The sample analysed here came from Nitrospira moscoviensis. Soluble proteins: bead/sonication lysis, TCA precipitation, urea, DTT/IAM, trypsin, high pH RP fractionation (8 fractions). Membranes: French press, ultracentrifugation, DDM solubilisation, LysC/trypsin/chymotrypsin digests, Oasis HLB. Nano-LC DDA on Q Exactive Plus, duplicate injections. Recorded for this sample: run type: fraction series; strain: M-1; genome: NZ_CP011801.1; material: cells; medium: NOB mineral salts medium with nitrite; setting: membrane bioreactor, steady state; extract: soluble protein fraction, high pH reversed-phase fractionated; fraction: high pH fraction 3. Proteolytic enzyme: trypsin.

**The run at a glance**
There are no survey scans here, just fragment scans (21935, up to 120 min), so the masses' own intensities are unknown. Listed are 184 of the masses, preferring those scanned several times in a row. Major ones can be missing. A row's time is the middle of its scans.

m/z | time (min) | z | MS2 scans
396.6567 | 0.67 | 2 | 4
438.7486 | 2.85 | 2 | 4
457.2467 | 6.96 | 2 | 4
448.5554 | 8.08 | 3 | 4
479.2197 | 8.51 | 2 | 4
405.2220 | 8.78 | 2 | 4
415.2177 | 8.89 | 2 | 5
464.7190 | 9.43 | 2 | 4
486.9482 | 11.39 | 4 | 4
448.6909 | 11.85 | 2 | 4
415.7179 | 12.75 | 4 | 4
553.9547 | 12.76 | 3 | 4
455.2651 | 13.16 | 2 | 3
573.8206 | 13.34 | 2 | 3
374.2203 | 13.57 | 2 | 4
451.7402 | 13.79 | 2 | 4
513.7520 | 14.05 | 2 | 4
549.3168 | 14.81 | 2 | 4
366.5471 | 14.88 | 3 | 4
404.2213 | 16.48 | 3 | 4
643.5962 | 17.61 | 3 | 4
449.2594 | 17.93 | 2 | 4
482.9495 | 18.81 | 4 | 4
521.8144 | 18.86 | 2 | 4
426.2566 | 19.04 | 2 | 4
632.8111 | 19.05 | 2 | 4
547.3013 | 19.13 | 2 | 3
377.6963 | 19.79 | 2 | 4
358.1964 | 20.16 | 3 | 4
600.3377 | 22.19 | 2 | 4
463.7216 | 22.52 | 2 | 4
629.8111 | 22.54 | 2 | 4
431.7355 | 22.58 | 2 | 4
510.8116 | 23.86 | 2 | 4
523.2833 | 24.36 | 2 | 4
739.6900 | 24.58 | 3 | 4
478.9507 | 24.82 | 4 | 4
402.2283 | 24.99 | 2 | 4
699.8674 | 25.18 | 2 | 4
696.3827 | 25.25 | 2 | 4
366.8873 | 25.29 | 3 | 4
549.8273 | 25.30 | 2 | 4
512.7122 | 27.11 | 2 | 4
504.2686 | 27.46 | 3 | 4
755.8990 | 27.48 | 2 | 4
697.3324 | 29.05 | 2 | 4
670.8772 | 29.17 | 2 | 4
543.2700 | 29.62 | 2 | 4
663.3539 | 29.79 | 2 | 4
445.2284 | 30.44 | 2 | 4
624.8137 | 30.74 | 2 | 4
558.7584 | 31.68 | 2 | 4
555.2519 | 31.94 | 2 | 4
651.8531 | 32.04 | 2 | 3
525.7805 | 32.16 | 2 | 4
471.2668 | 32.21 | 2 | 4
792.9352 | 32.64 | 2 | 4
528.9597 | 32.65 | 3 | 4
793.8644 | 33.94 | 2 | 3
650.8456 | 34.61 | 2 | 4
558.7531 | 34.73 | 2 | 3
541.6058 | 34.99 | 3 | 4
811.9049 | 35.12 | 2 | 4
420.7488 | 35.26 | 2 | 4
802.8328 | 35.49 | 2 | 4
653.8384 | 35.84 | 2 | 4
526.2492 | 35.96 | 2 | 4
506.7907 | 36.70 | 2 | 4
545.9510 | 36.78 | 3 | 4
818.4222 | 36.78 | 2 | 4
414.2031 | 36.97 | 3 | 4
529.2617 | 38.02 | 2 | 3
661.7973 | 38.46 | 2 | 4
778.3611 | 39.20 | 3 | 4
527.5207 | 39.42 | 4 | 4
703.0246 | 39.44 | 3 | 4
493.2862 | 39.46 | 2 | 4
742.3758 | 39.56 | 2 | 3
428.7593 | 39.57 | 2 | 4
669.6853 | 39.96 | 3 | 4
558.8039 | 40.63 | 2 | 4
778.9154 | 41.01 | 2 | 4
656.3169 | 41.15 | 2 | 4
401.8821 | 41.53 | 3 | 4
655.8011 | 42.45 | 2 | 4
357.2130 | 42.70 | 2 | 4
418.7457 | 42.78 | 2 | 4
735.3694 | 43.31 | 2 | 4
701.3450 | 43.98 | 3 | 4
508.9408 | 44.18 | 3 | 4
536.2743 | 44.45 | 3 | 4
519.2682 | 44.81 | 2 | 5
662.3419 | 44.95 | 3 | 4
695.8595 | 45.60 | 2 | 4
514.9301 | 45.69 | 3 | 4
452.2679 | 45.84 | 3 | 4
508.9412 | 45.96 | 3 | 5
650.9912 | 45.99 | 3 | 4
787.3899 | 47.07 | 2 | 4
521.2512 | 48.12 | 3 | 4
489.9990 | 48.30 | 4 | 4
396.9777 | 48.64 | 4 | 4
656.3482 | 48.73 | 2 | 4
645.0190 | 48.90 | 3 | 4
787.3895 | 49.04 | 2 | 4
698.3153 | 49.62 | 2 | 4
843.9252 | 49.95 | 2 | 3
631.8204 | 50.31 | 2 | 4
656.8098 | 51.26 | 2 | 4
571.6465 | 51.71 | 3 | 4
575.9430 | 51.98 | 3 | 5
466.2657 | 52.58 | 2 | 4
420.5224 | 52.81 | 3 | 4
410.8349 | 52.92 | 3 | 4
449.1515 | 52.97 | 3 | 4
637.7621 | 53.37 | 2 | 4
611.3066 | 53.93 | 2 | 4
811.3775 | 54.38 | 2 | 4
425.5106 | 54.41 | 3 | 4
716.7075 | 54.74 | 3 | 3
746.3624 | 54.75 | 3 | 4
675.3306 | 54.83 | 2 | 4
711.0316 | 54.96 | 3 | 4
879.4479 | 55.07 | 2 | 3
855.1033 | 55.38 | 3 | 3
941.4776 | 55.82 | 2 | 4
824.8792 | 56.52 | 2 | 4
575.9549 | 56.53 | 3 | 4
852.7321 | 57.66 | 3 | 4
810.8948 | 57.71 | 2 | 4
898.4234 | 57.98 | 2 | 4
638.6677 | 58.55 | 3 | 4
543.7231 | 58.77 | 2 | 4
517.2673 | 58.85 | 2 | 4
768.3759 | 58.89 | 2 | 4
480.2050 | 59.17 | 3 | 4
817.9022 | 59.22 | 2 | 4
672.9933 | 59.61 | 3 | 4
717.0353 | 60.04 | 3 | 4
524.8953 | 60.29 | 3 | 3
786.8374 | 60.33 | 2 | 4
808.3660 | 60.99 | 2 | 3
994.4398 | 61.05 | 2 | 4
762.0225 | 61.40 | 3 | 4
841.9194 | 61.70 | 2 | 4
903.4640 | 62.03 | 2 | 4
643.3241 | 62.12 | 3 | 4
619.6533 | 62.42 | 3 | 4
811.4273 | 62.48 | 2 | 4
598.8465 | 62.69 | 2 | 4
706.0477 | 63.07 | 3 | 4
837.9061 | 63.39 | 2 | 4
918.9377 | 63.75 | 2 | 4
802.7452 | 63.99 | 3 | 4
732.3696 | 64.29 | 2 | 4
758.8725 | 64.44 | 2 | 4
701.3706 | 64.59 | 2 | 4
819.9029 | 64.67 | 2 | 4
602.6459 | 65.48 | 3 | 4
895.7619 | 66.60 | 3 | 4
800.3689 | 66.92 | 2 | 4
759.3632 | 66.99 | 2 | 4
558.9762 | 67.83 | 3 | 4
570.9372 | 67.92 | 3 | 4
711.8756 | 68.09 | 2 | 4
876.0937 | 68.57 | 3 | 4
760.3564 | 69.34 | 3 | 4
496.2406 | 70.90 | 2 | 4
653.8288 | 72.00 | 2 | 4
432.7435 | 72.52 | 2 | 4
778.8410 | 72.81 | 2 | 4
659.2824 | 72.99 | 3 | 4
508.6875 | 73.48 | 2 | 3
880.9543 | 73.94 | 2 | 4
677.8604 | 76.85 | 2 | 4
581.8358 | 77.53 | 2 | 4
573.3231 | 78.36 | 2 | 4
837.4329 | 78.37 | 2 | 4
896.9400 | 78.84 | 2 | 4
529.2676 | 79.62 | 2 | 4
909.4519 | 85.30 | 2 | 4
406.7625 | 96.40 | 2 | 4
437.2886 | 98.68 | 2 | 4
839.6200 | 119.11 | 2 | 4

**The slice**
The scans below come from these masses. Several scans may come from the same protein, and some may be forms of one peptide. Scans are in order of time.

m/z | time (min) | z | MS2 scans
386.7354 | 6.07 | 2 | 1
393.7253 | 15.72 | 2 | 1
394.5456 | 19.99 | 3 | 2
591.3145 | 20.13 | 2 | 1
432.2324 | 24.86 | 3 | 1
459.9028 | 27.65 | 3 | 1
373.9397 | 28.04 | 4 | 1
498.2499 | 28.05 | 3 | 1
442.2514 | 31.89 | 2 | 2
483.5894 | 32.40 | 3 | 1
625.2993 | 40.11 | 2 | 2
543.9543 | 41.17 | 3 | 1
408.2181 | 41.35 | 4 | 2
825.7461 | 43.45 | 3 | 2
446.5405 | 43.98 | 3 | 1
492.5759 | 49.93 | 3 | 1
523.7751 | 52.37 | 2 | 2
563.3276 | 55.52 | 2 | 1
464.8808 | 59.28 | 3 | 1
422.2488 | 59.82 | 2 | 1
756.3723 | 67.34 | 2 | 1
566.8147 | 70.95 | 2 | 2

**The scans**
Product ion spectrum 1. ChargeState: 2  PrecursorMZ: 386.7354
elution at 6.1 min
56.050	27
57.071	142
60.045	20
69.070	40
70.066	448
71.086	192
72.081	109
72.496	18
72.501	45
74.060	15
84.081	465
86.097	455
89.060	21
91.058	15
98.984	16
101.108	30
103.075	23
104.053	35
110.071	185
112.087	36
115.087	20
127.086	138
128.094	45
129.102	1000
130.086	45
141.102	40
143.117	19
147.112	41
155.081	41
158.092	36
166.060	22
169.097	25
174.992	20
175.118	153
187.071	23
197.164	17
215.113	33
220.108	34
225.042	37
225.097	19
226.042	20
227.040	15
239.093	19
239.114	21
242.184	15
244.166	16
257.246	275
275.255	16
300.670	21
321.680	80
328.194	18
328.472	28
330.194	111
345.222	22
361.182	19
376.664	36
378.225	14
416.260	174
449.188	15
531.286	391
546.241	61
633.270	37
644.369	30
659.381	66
Suggested sequence: IKDALGR (probable)
Peaks accounted for:
- 84.081: immonium K-NH3
- 86.097: immonium L/I
- 101.108: immonium K
- 112.087: immonium R-NH3
- 158.092: y1-NH3
- 175.118: y1
- 215.113: y2-NH3
- 242.184: b2
- 321.680: y6-NH3++
- 328.194: y3-NH3
- 330.194: y6++
- 345.222: y3
- 378.225: prec-NH3++
- 416.260: y4
- 531.286: y5
- 659.381: y6

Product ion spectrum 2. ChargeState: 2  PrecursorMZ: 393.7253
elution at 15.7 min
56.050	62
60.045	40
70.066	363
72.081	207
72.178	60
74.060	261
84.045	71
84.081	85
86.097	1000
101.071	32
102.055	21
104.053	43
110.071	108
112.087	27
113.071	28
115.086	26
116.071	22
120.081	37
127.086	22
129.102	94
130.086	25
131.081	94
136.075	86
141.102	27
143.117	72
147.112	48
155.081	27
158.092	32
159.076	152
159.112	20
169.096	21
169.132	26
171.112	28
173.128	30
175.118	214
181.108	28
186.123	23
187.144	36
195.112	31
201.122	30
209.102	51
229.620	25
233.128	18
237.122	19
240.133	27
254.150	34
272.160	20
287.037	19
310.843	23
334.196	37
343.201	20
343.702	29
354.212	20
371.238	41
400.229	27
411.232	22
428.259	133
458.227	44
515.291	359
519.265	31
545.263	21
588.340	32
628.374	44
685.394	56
Suggested sequence: TGLSGPVR (secure)
Peaks accounted for:
- 60.045: immonium S
- 70.066: immonium P
- 72.081: immonium V
- 74.060: a1
- 86.097: immonium L/I
- 112.087: immonium R-NH3
- 127.086: internal GP-CO
- 131.081: a2
- 143.117: internal GL-CO
- 155.081: internal GP
- 158.092: y1-NH3
- 159.076: b2
- 171.112: internal GL
- 173.128: internal LS-CO
- 175.118: y1
- 201.122: internal LS
- 254.150: b3-H2O
- 272.160: b3
- 334.196: y7-H2O++
- 343.201: y7++
- 354.212: y3-NH3
- 371.238: y3
- 411.232: y4-NH3
- 428.259: y4
- 515.291: y5
- 628.374: y6
- 685.394: y7

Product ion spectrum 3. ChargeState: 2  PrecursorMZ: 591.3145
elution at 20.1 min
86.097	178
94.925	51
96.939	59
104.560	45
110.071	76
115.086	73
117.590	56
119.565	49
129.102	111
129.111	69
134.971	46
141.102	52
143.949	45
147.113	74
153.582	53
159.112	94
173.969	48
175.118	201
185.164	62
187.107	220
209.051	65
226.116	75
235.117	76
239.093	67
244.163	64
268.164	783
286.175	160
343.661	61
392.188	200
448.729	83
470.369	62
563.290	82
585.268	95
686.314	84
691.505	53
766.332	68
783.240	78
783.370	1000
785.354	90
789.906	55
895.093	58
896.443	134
Suggested sequence: VSVLPTSHGER (secure)
Peaks accounted for:
- 86.097: immonium L/I
- 110.071: immonium H
- 129.111: immonium R
- 159.112: a2
- 175.118: y1
- 187.107: b2
- 268.164: b3-H2O
- 286.175: b3
- 343.661: y6++
- 392.188: y7++
- 448.729: y8++
- 585.268: y5
- 686.314: y6
- 766.332: y7-NH3
- 783.370: y7
- 896.443: y8

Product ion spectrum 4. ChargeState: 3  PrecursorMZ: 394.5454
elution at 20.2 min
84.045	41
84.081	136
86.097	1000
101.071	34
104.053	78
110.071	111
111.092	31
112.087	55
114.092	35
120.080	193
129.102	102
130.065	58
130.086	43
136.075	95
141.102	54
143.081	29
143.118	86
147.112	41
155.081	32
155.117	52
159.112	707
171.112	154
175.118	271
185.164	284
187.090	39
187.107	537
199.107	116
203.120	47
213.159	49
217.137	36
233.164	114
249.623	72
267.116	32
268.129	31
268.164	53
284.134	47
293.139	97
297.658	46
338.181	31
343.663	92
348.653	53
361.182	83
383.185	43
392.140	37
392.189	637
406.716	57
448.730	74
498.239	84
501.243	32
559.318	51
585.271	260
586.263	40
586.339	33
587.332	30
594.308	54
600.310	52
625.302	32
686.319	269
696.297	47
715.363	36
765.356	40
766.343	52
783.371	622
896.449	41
Same neutral mass as scan 3, in a different charge state and at about the same time. Recurring here: scan 3's y1, y5, y6, y6++, y7, y7++, y8 and y8++.
Suggested sequence: VSVLPTSHGER (secure)
Peaks accounted for:
- 84.045: immonium E-H2O
- 86.097: immonium L/I
- 110.071: immonium H
- 112.087: immonium R-NH3
- 159.112: a2
- 171.112: internal PT-CO
- 175.118: y1
- 185.164: internal VL-CO
- 187.107: b2
- 199.107: internal PT
- 213.159: internal VL
- 249.623: y4++
- 268.164: b3-H2O
- 284.134: y5-H2O++
- 293.139: y5++
- 343.663: y6++
- 361.182: y3
- 383.185: y7-H2O++
- 392.189: y7++
- 448.730: y8++
- 498.239: y4
- 585.271: y5
- 686.319: y6
- 765.356: y7-H2O
- 766.343: y7-NH3
- 783.371: y7
- 896.449: y8

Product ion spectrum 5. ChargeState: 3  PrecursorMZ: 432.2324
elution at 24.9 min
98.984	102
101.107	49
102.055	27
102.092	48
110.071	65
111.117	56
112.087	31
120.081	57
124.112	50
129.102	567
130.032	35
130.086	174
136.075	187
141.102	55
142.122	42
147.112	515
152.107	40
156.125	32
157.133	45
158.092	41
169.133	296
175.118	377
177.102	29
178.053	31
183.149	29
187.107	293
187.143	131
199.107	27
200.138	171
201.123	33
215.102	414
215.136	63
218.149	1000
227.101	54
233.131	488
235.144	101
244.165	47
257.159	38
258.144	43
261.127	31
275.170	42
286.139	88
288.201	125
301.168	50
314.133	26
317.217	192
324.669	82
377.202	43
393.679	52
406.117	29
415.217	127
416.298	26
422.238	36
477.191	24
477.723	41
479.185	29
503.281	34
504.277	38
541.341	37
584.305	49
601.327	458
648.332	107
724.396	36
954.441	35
Suggested sequence: not identified

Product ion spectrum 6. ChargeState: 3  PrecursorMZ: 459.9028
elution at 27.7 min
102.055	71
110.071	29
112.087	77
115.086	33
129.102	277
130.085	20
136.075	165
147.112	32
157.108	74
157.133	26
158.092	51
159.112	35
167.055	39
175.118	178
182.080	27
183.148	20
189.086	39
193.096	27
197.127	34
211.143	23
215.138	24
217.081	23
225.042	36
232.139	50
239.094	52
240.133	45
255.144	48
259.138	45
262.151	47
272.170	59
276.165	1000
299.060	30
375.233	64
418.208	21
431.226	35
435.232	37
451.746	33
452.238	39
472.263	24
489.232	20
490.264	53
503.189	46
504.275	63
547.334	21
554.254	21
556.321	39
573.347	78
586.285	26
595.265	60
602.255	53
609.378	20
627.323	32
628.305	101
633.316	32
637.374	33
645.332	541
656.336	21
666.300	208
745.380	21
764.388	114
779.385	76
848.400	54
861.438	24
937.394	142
Suggested sequence: KPYTPSAEELSR (probable)
Peaks accounted for:
- 102.055: immonium E
- 112.087: immonium R-NH3
- 136.075: immonium Y
- 157.108: y1-H2O
- 158.092: y1-NH3
- 175.118: y1
- 262.151: y2
- 375.233: y3
- 490.264: b4
- 504.275: y4
- 633.316: y5
- 656.336: b6-H2O
- 745.380: b7

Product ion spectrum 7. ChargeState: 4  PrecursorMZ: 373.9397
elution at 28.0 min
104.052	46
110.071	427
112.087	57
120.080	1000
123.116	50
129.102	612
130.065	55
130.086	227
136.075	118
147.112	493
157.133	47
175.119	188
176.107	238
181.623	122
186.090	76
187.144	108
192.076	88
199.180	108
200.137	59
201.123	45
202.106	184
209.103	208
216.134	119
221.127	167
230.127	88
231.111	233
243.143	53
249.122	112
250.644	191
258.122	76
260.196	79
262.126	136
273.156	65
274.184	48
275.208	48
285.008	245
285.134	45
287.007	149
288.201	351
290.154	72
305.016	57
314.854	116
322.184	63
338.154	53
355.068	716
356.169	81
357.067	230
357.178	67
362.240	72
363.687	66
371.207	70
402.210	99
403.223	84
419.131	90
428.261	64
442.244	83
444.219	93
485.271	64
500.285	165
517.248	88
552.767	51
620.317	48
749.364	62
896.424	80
Suggested sequence: QFIAHFEEESKK (secure)
Peaks accounted for:
- 110.071: immonium H
- 120.080: immonium F
- 129.102: y1-H2O
- 130.086: y1-NH3
- 147.112: y1
- 181.623: y3++
- 258.122: b2-H2O
- 275.208: y2
- 290.154: b5-H2O++
- 322.184: internal IAH
- 356.169: internal AHF
- 362.240: y3
- 363.687: b6-H2O++
- 371.207: b3-H2O
- 442.244: b4-H2O
- 517.248: y8++
- 552.767: y9++
- 620.317: y5
- 749.364: y6
- 896.424: y7

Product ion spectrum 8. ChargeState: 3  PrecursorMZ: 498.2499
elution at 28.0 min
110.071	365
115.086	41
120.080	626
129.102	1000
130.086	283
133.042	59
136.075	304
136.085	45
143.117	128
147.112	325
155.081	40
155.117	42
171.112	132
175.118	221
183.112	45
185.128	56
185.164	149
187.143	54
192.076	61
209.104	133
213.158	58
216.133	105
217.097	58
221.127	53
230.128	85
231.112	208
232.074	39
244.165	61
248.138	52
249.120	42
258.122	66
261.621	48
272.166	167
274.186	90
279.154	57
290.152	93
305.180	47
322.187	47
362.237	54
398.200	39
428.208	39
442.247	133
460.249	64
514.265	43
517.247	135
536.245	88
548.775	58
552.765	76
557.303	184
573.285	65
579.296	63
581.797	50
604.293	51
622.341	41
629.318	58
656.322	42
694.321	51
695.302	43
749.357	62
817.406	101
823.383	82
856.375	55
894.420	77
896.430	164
Same neutral mass as scan 7, at another charge and at about the same time. Shared peaks include that scan's y1, y3, y6, y7, y8++ and y9++.
Suggested sequence: QFIAHFEEESKK (secure)
Peaks accounted for:
- 110.071: immonium H
- 120.080: immonium F
- 129.102: y1-H2O
- 130.086: y1-NH3
- 147.112: y1
- 248.138: a2
- 258.122: b2-H2O
- 290.152: b5-H2O++
- 322.187: internal IAH
- 362.237: y3
- 428.208: b7-H2O++
- 442.247: b4-H2O
- 460.249: b4
- 517.247: y8++
- 552.765: y9++
- 579.296: b5-H2O
- 749.357: y6
- 896.430: y7

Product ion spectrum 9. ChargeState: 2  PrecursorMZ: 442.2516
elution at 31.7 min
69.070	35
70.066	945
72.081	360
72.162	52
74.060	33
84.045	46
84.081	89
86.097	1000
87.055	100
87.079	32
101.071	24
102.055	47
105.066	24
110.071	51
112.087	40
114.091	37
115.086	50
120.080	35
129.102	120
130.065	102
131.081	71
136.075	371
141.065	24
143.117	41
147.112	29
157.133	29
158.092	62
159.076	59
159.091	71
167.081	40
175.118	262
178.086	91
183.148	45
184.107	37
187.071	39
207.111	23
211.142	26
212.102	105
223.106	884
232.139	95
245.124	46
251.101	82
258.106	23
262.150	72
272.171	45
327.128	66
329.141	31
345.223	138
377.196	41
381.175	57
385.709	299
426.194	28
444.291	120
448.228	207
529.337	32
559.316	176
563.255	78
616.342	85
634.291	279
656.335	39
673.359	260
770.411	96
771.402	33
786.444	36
Suggested sequence: IPNDVLGR (secure)
Peaks accounted for:
- 70.066: immonium P
- 72.081: immonium V
- 86.097: immonium L/I
- 87.055: immonium N
- 112.087: immonium R-NH3
- 158.092: y1-NH3
- 175.118: y1
- 183.148: a2
- 184.107: internal PN-CO
- 211.142: b2
- 212.102: internal PN
- 232.139: y2
- 327.128: internal PND
- 329.141: internal NDV
- 345.223: y3
- 377.196: y7-NH3++
- 385.709: y7++
- 426.194: internal PNDV
- 444.291: y4
- 559.316: y5
- 656.335: y6-NH3
- 673.359: y6
- 770.411: y7

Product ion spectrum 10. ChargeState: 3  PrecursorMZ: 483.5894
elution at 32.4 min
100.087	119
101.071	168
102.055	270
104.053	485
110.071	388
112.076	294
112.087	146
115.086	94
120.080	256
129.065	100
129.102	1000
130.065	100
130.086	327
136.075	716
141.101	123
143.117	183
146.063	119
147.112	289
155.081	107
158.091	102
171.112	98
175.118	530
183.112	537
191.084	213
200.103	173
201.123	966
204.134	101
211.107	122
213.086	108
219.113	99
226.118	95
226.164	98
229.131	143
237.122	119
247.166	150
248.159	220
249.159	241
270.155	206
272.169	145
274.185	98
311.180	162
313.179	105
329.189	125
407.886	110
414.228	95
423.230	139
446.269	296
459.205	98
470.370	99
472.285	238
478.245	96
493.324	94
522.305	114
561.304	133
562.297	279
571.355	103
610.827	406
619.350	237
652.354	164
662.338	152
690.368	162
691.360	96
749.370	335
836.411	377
Suggested sequence: EVPGRPIMYGTTK (probable)
Peaks accounted for:
- 102.055: a1
- 104.053: immonium M
- 112.087: immonium R-NH3
- 129.102: y1-H2O
- 130.086: y1-NH3
- 136.075: immonium Y
- 147.112: y1
- 201.123: a2
- 211.107: b2-H2O
- 248.159: y2
- 270.155: b5++
- 311.180: internal PGR
- 562.297: y10++
- 610.827: y11++
- 652.354: internal PGRPIM

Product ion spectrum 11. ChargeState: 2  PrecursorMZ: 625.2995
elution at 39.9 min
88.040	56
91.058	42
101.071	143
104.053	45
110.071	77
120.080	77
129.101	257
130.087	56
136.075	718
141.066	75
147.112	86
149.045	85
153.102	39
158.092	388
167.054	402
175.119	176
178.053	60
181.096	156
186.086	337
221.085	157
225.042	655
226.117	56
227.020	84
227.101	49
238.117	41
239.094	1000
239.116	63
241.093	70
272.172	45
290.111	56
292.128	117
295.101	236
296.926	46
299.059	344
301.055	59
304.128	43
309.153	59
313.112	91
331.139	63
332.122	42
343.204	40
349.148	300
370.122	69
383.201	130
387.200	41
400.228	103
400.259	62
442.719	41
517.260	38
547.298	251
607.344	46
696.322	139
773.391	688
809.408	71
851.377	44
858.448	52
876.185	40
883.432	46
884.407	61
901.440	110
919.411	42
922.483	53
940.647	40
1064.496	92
Suggested sequence: NAYQPEFPQR (secure)
Peaks accounted for:
- 101.071: immonium Q
- 120.080: immonium F
- 136.075: immonium Y
- 158.092: a2
- 175.119: y1
- 186.086: b2
- 331.139: b3-H2O
- 332.122: b3-NH3
- 349.148: b3
- 383.201: y3-NH3
- 387.200: y6++
- 400.228: y3
- 442.719: y7-NH3++
- 547.298: y4
- 773.391: y6
- 883.432: y7-H2O
- 901.440: y7
- 1064.496: y8

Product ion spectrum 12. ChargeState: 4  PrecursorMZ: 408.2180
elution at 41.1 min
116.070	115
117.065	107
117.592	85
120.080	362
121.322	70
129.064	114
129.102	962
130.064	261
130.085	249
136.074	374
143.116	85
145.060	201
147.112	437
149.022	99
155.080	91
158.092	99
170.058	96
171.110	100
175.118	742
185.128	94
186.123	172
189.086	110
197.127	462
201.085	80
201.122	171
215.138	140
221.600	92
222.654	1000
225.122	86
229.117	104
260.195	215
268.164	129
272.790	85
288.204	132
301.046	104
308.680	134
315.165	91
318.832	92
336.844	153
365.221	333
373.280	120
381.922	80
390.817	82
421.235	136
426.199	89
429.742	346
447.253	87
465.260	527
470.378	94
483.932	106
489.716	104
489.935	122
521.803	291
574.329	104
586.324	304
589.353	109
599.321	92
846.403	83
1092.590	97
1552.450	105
Suggested sequence: GSEGKELAEIGDLRR (secure)
Peaks accounted for:
- 117.065: a2
- 145.060: b2
- 158.092: y1-NH3
- 175.118: y1
- 221.600: b5-NH3++
- 222.654: y3++
- 308.680: y5++
- 315.165: internal EGK
- 365.221: y6++
- 429.742: y7++
- 465.260: y8++
- 521.803: y9++
- 586.324: y10++
- 599.321: y5-NH3

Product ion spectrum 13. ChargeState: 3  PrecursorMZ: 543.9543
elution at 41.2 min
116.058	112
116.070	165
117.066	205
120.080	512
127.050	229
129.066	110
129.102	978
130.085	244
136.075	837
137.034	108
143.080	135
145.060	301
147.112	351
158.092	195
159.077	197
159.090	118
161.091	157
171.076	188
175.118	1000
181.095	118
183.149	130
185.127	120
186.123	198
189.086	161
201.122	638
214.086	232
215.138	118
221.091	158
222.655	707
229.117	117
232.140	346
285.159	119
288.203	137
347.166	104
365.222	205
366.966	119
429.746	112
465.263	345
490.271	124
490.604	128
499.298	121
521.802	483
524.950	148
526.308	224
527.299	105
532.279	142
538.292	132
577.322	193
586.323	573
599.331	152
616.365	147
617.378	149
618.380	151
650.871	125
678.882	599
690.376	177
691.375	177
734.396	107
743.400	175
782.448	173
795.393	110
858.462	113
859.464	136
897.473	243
Same neutral mass as scan 12, in a different charge state and at about the same time. The peaks in common include that scan's b2, y1, y3++, y6++, y7++, y8++, y9++ and y10++.
Suggested sequence: GSEGKELAEIGDLRR (secure)
Peaks accounted for:
- 117.066: a2
- 127.050: b2-H2O
- 145.060: b2
- 158.092: y1-NH3
- 175.118: y1
- 222.655: y3++
- 365.222: y6++
- 429.746: y7++
- 465.263: y8++
- 521.802: y9++
- 524.950: y14+++
- 577.322: y10-H2O++
- 586.323: y10++
- 599.331: y5-NH3
- 678.882: y12++
- 734.396: y13-H2O++
- 743.400: y13++

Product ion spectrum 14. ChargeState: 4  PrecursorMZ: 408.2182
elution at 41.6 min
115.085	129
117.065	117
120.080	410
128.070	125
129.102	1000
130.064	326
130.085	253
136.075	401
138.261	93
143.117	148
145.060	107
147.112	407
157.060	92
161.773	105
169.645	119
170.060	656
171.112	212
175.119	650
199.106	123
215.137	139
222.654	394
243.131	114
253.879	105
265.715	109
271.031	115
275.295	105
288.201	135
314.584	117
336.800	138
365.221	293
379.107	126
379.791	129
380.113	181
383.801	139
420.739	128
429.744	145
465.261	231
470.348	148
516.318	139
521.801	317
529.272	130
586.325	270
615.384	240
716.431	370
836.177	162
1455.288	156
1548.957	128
Same precursor as scan 12 and at about the same time. Shared peaks include scan 12's b2, y1, y3++, y6++, y7++, y8++, y9++ and y10++.
Suggested sequence: GSEGKELAEIGDLRR (secure)
Peaks accounted for:
- 117.065: a2
- 145.060: b2
- 175.119: y1
- 222.654: y3++
- 365.221: y6++
- 420.739: y7-H2O++
- 429.744: y7++
- 465.261: y8++
- 521.801: y9++
- 586.325: y10++

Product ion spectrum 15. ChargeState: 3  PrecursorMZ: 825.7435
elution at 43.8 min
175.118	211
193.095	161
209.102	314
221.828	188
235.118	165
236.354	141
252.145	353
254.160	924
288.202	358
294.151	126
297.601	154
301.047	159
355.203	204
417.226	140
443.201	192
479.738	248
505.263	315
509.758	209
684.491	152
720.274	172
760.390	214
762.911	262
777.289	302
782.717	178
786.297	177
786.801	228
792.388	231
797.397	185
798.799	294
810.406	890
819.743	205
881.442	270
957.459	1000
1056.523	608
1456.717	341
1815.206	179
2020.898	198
Suggested sequence: EGLRDGTIDVIATDHAPHATQEK with an M+1 precursor (probable)
Peaks accounted for:
- 505.263: y4
- 509.758: y9++
- 792.388: y7-H2O
- 797.397: b15++
- 810.406: y7
- 819.743: prec-NH3+++
- 881.442: y8
- 957.459: b9
- 1056.523: b10
- 1456.717: b14

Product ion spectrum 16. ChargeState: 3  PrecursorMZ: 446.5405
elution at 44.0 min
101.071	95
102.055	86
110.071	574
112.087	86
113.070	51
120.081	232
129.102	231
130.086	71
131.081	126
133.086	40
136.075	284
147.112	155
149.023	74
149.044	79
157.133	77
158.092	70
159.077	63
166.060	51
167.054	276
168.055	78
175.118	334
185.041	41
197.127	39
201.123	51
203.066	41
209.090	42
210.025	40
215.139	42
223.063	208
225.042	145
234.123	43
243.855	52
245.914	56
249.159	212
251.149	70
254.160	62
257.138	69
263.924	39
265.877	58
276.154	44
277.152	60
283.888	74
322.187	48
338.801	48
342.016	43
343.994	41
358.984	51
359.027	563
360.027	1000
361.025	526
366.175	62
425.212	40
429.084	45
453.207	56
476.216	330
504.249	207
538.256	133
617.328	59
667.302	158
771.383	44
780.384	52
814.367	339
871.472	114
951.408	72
Suggested sequence: ASDIHFESFER (secure)
Peaks accounted for:
- 102.055: immonium E
- 110.071: immonium H
- 112.087: immonium R-NH3
- 120.081: immonium F
- 131.081: a2
- 158.092: y1-NH3
- 159.077: b2
- 175.118: y1
- 366.175: internal DIH
- 453.207: internal SDIH
- 476.216: y7++
- 538.256: y4
- 667.302: y5
- 814.367: y6

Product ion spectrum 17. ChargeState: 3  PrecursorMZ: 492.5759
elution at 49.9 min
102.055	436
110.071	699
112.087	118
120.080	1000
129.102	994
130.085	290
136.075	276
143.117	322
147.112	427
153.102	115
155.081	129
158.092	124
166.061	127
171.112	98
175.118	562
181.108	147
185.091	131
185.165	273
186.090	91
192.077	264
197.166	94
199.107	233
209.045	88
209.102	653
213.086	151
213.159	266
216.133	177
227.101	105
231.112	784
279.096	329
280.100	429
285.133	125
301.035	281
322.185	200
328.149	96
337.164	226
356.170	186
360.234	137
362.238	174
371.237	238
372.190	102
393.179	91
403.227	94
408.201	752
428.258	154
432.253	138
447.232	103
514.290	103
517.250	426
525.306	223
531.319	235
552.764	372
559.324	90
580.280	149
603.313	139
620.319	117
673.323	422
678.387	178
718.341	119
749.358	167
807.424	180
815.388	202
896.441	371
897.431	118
Compared with scan 8, this peptide measures about 17.02 Da lighter. Shared peaks include scan 8's y1, y3, y6, y7, y8++ and y9++.
Suggested sequence: (pyro)-QFIAHFEEESKK (secure)
Peaks accounted for:
- 102.055: immonium E
- 110.071: immonium H
- 120.080: immonium F
- 129.102: y1-H2O
- 130.085: y1-NH3
- 147.112: y1
- 231.112: a2
- 322.185: internal IAH
- 356.170: internal AHF
- 362.238: y3
- 372.190: b3
- 517.250: y8++
- 552.764: y9++
- 580.280: b5
- 620.319: y5
- 749.358: y6
- 896.441: y7
Looks chimeric with: PETTLQEFVERK, 3+, precursor 492.93. Ions: b2 227.101, b3 328.149, y3 432.253, y4 531.319, y5 678.387

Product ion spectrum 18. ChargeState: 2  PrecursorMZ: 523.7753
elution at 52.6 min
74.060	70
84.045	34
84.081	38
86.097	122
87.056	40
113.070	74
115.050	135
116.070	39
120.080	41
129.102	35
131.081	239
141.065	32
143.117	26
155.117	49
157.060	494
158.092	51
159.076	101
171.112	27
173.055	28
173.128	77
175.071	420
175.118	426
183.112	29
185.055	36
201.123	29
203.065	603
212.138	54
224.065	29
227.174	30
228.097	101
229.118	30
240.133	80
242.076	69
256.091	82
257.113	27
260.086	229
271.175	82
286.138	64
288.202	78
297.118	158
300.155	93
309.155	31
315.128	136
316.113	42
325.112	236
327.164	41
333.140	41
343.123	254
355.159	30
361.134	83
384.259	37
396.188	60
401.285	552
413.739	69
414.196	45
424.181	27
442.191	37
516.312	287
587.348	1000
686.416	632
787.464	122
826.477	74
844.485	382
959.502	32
Suggested sequence: SDGTVADLLR (secure)
Peaks accounted for:
- 74.060: immonium T
- 86.097: immonium L/I
- 131.081: internal GT-CO
- 141.065: internal GT-H2O
- 143.117: internal VA-CO
- 158.092: y1-NH3
- 159.076: internal GT
- 171.112: internal VA
- 173.055: internal DG
- 173.128: internal TV-CO
- 175.071: a2
- 175.118: y1
- 183.112: internal TV-H2O
- 185.055: b2-H2O
- 201.123: internal TV
- 203.065: b2
- 227.174: internal LL
- 229.118: internal DL
- 242.076: b3-H2O
- 260.086: b3
- 271.175: y2-NH3
- 286.138: internal VAD
- 288.202: y2
- 300.155: internal ADL
- 333.140: a4
- 343.123: b4-H2O
- 361.134: b4
- 384.259: y3-NH3
- 401.285: y3
- 413.739: y8-H2O++
- 442.191: b5-H2O
- 516.312: y4
- 587.348: y5
- 686.416: y6
- 787.464: y7
- 826.477: y8-H2O
- 844.485: y8
- 959.502: y9

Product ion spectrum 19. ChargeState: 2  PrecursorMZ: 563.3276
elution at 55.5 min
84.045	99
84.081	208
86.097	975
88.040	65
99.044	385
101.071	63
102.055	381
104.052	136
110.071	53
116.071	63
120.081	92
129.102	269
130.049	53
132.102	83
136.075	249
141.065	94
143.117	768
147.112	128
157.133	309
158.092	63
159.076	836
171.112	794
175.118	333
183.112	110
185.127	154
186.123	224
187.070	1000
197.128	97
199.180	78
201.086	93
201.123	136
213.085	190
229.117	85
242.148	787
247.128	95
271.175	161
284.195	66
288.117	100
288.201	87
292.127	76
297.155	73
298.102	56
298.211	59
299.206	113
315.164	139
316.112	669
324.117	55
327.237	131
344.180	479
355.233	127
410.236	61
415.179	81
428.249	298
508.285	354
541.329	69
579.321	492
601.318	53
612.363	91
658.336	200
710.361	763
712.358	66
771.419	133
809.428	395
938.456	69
Suggested sequence: AVALIGKEPDL (secure)
Peaks accounted for:
- 84.045: immonium E-H2O
- 84.081: immonium K-NH3
- 86.097: immonium L/I
- 88.040: immonium D
- 102.055: immonium E
- 132.102: y1
- 143.117: a2
- 171.112: b2
- 229.117: y2-H2O
- 242.148: b3
- 247.128: y2
- 284.195: internal VAL
- 297.155: internal GKE-H2O
- 298.211: internal ALI
- 299.206: internal IGK
- 315.164: internal GKE
- 327.237: a4
- 344.180: y3
- 355.233: b4
- 428.249: internal IGKE
- 601.318: y5
- 658.336: y6
- 771.419: y7
Looks chimeric with: DAEVMAGYLR, 2+, precursor 562.77. Ions: y1 175.118, b2 187.070, y2 288.201, b3 316.112, b4 415.179, y4 508.285, y5 579.321, y6 710.361, y7 809.428

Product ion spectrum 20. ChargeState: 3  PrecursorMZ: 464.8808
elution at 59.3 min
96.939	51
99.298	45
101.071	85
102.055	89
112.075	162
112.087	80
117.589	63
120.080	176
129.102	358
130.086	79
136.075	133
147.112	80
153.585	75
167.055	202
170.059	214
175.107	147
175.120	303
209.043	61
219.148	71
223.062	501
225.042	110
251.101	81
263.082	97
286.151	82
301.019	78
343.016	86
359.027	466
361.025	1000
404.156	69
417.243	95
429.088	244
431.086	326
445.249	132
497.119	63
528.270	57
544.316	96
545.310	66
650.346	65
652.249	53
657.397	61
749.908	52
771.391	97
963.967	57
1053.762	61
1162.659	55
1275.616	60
Suggested sequence: no confident match

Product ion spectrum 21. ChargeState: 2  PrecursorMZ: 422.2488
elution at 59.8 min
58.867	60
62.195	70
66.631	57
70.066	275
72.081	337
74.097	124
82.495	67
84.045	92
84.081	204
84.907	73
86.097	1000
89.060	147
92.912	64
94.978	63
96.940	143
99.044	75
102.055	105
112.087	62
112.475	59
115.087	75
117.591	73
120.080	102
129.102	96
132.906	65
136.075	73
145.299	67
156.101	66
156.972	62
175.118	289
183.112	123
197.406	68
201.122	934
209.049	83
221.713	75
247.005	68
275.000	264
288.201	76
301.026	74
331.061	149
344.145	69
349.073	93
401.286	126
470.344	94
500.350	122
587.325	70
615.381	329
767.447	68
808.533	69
Suggested sequence: DLDVLLR (secure)
Peaks accounted for:
- 72.081: immonium V
- 86.097: immonium L/I
- 112.087: immonium R-NH3
- 175.118: y1
- 201.122: a2
- 288.201: y2
- 344.145: b3
- 401.286: y3
- 500.350: y4
- 615.381: y5

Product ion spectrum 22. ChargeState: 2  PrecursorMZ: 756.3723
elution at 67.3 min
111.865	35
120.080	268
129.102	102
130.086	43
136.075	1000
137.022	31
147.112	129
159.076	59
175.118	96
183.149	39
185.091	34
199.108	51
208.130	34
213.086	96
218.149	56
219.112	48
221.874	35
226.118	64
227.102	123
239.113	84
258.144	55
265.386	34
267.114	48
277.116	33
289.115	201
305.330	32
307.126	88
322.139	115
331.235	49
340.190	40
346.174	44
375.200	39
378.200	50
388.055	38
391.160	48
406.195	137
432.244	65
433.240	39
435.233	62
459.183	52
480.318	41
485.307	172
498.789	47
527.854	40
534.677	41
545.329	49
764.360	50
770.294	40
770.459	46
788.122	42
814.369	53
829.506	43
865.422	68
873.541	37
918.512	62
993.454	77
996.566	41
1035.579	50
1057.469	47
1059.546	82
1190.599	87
Suggested sequence: TGYMDDGNITLLAK (probable)
Peaks accounted for:
- 129.102: y1-H2O
- 130.086: y1-NH3
- 136.075: immonium Y
- 147.112: y1
- 159.076: b2
- 218.149: y2
- 322.139: b3
- 331.235: y3
- 829.506: y8
- 1190.599: y11

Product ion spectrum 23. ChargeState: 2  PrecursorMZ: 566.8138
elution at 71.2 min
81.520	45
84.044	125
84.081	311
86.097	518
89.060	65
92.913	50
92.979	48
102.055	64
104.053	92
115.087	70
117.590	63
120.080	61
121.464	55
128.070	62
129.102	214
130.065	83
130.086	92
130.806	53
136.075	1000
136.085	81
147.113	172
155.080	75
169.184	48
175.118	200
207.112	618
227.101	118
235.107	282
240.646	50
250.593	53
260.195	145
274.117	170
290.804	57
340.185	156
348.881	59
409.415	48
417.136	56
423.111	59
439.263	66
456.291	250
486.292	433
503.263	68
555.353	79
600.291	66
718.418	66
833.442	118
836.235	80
Suggested sequence: AYADLIPELK (probable)
Peaks accounted for:
- 84.044: immonium E-H2O
- 84.081: immonium K-NH3
- 86.097: immonium L/I
- 102.055: immonium E
- 129.102: y1-H2O
- 130.086: y1-NH3
- 136.075: immonium Y
- 147.113: y1
- 207.112: a2
- 227.101: internal PE
- 235.107: b2
- 260.195: y2
- 340.185: internal IPE
- 486.292: y4

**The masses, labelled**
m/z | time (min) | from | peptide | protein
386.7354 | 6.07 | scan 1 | IKDALGR | -
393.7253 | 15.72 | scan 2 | TGLSGPVR | Sulfatase-modifying factor enzyme-like domain-containing protein (A0A0K2GJ04)
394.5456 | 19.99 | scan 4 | VSVLPTSHGER | gspE
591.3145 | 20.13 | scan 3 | VSVLPTSHGER | gspE
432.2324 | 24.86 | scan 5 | unknown | -
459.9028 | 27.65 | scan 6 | KPYTPSAEELSR | gspE
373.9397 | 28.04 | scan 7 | QFIAHFEEESKK | guaA
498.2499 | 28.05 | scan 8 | QFIAHFEEESKK | guaA
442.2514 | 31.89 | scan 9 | IPNDVLGR | guaA
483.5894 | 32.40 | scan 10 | EVPGRPIMYGTTK | scpB
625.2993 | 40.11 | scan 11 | NAYQPEFPQR | Sulfatase-modifying factor enzyme-like domain-containing protein (A0A0K2GJ04)
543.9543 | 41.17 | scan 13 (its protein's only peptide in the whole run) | GSEGKELAEIGDLRR | pyrC (rests on one peptide)
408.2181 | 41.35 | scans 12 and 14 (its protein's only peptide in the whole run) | GSEGKELAEIGDLRR | pyrC (rests on one peptide)
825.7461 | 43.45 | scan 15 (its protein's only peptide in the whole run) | EGLRDGTIDVIATDHAPHATQEK with an M+1 precursor | pyrC (rests on one peptide)
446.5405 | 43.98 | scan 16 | ASDIHFESFER | gspE
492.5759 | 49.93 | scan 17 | (pyro)-QFIAHFEEESKK | guaA
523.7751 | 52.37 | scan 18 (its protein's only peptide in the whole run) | SDGTVADLLR | Thiamine biosynthesis protein ThiS (Modular protein) (A0A0K2GG74) (rests on one peptide)
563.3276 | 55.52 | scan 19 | AVALIGKEPDL | Cell shape determination protein CcmA (A0A0K2GHP5)
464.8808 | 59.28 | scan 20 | unknown | -
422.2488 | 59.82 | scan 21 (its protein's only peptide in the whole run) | DLDVLLR | Radical SAM core domain-containing protein (A0A0K2GBX0) (rests on one peptide)
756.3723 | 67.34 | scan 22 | TGYMDDGNITLLAK | Cell shape determination protein CcmA (A0A0K2GHP5)
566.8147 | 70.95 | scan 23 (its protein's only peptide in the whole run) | AYADLIPELK | pyrD (rests on one peptide)

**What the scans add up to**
- Scans 2 and 11: 2 peptides of Sulfatase-modifying factor enzyme-like domain-containing protein (NITMOv2_4541, A0A0K2GJ04). These scans cover residues 73-82 and 186-193 of its 304 residues.
- Scans 3, 4, 6 and 16: 3 peptides of protein-secreting ATPase (gspE, A0A0K2GD48). These scans cover residues 241-251, 313-323 and 504-515 of its 609 residues.
- Scans 7, 8, 9 and 17: 2 peptides of GMP synthase [glutamine-hydrolyzing] (guaA, A0A0K2GB03). These scans cover residues 308-319 and 481-488 of its 518 residues.
- Scans 12, 13, 14 and 15: 2 peptides of Dihydroorotase (pyrC, A0A0K2GFT9). These scans cover residues 129-143 and 292-314 of its 428 residues.
- Scans 19 and 22: 2 peptides of Cell shape determination protein CcmA (NITMOv2_4096, A0A0K2GHP5). These scans cover residues 4-17 and 137-147 of its 147 residues.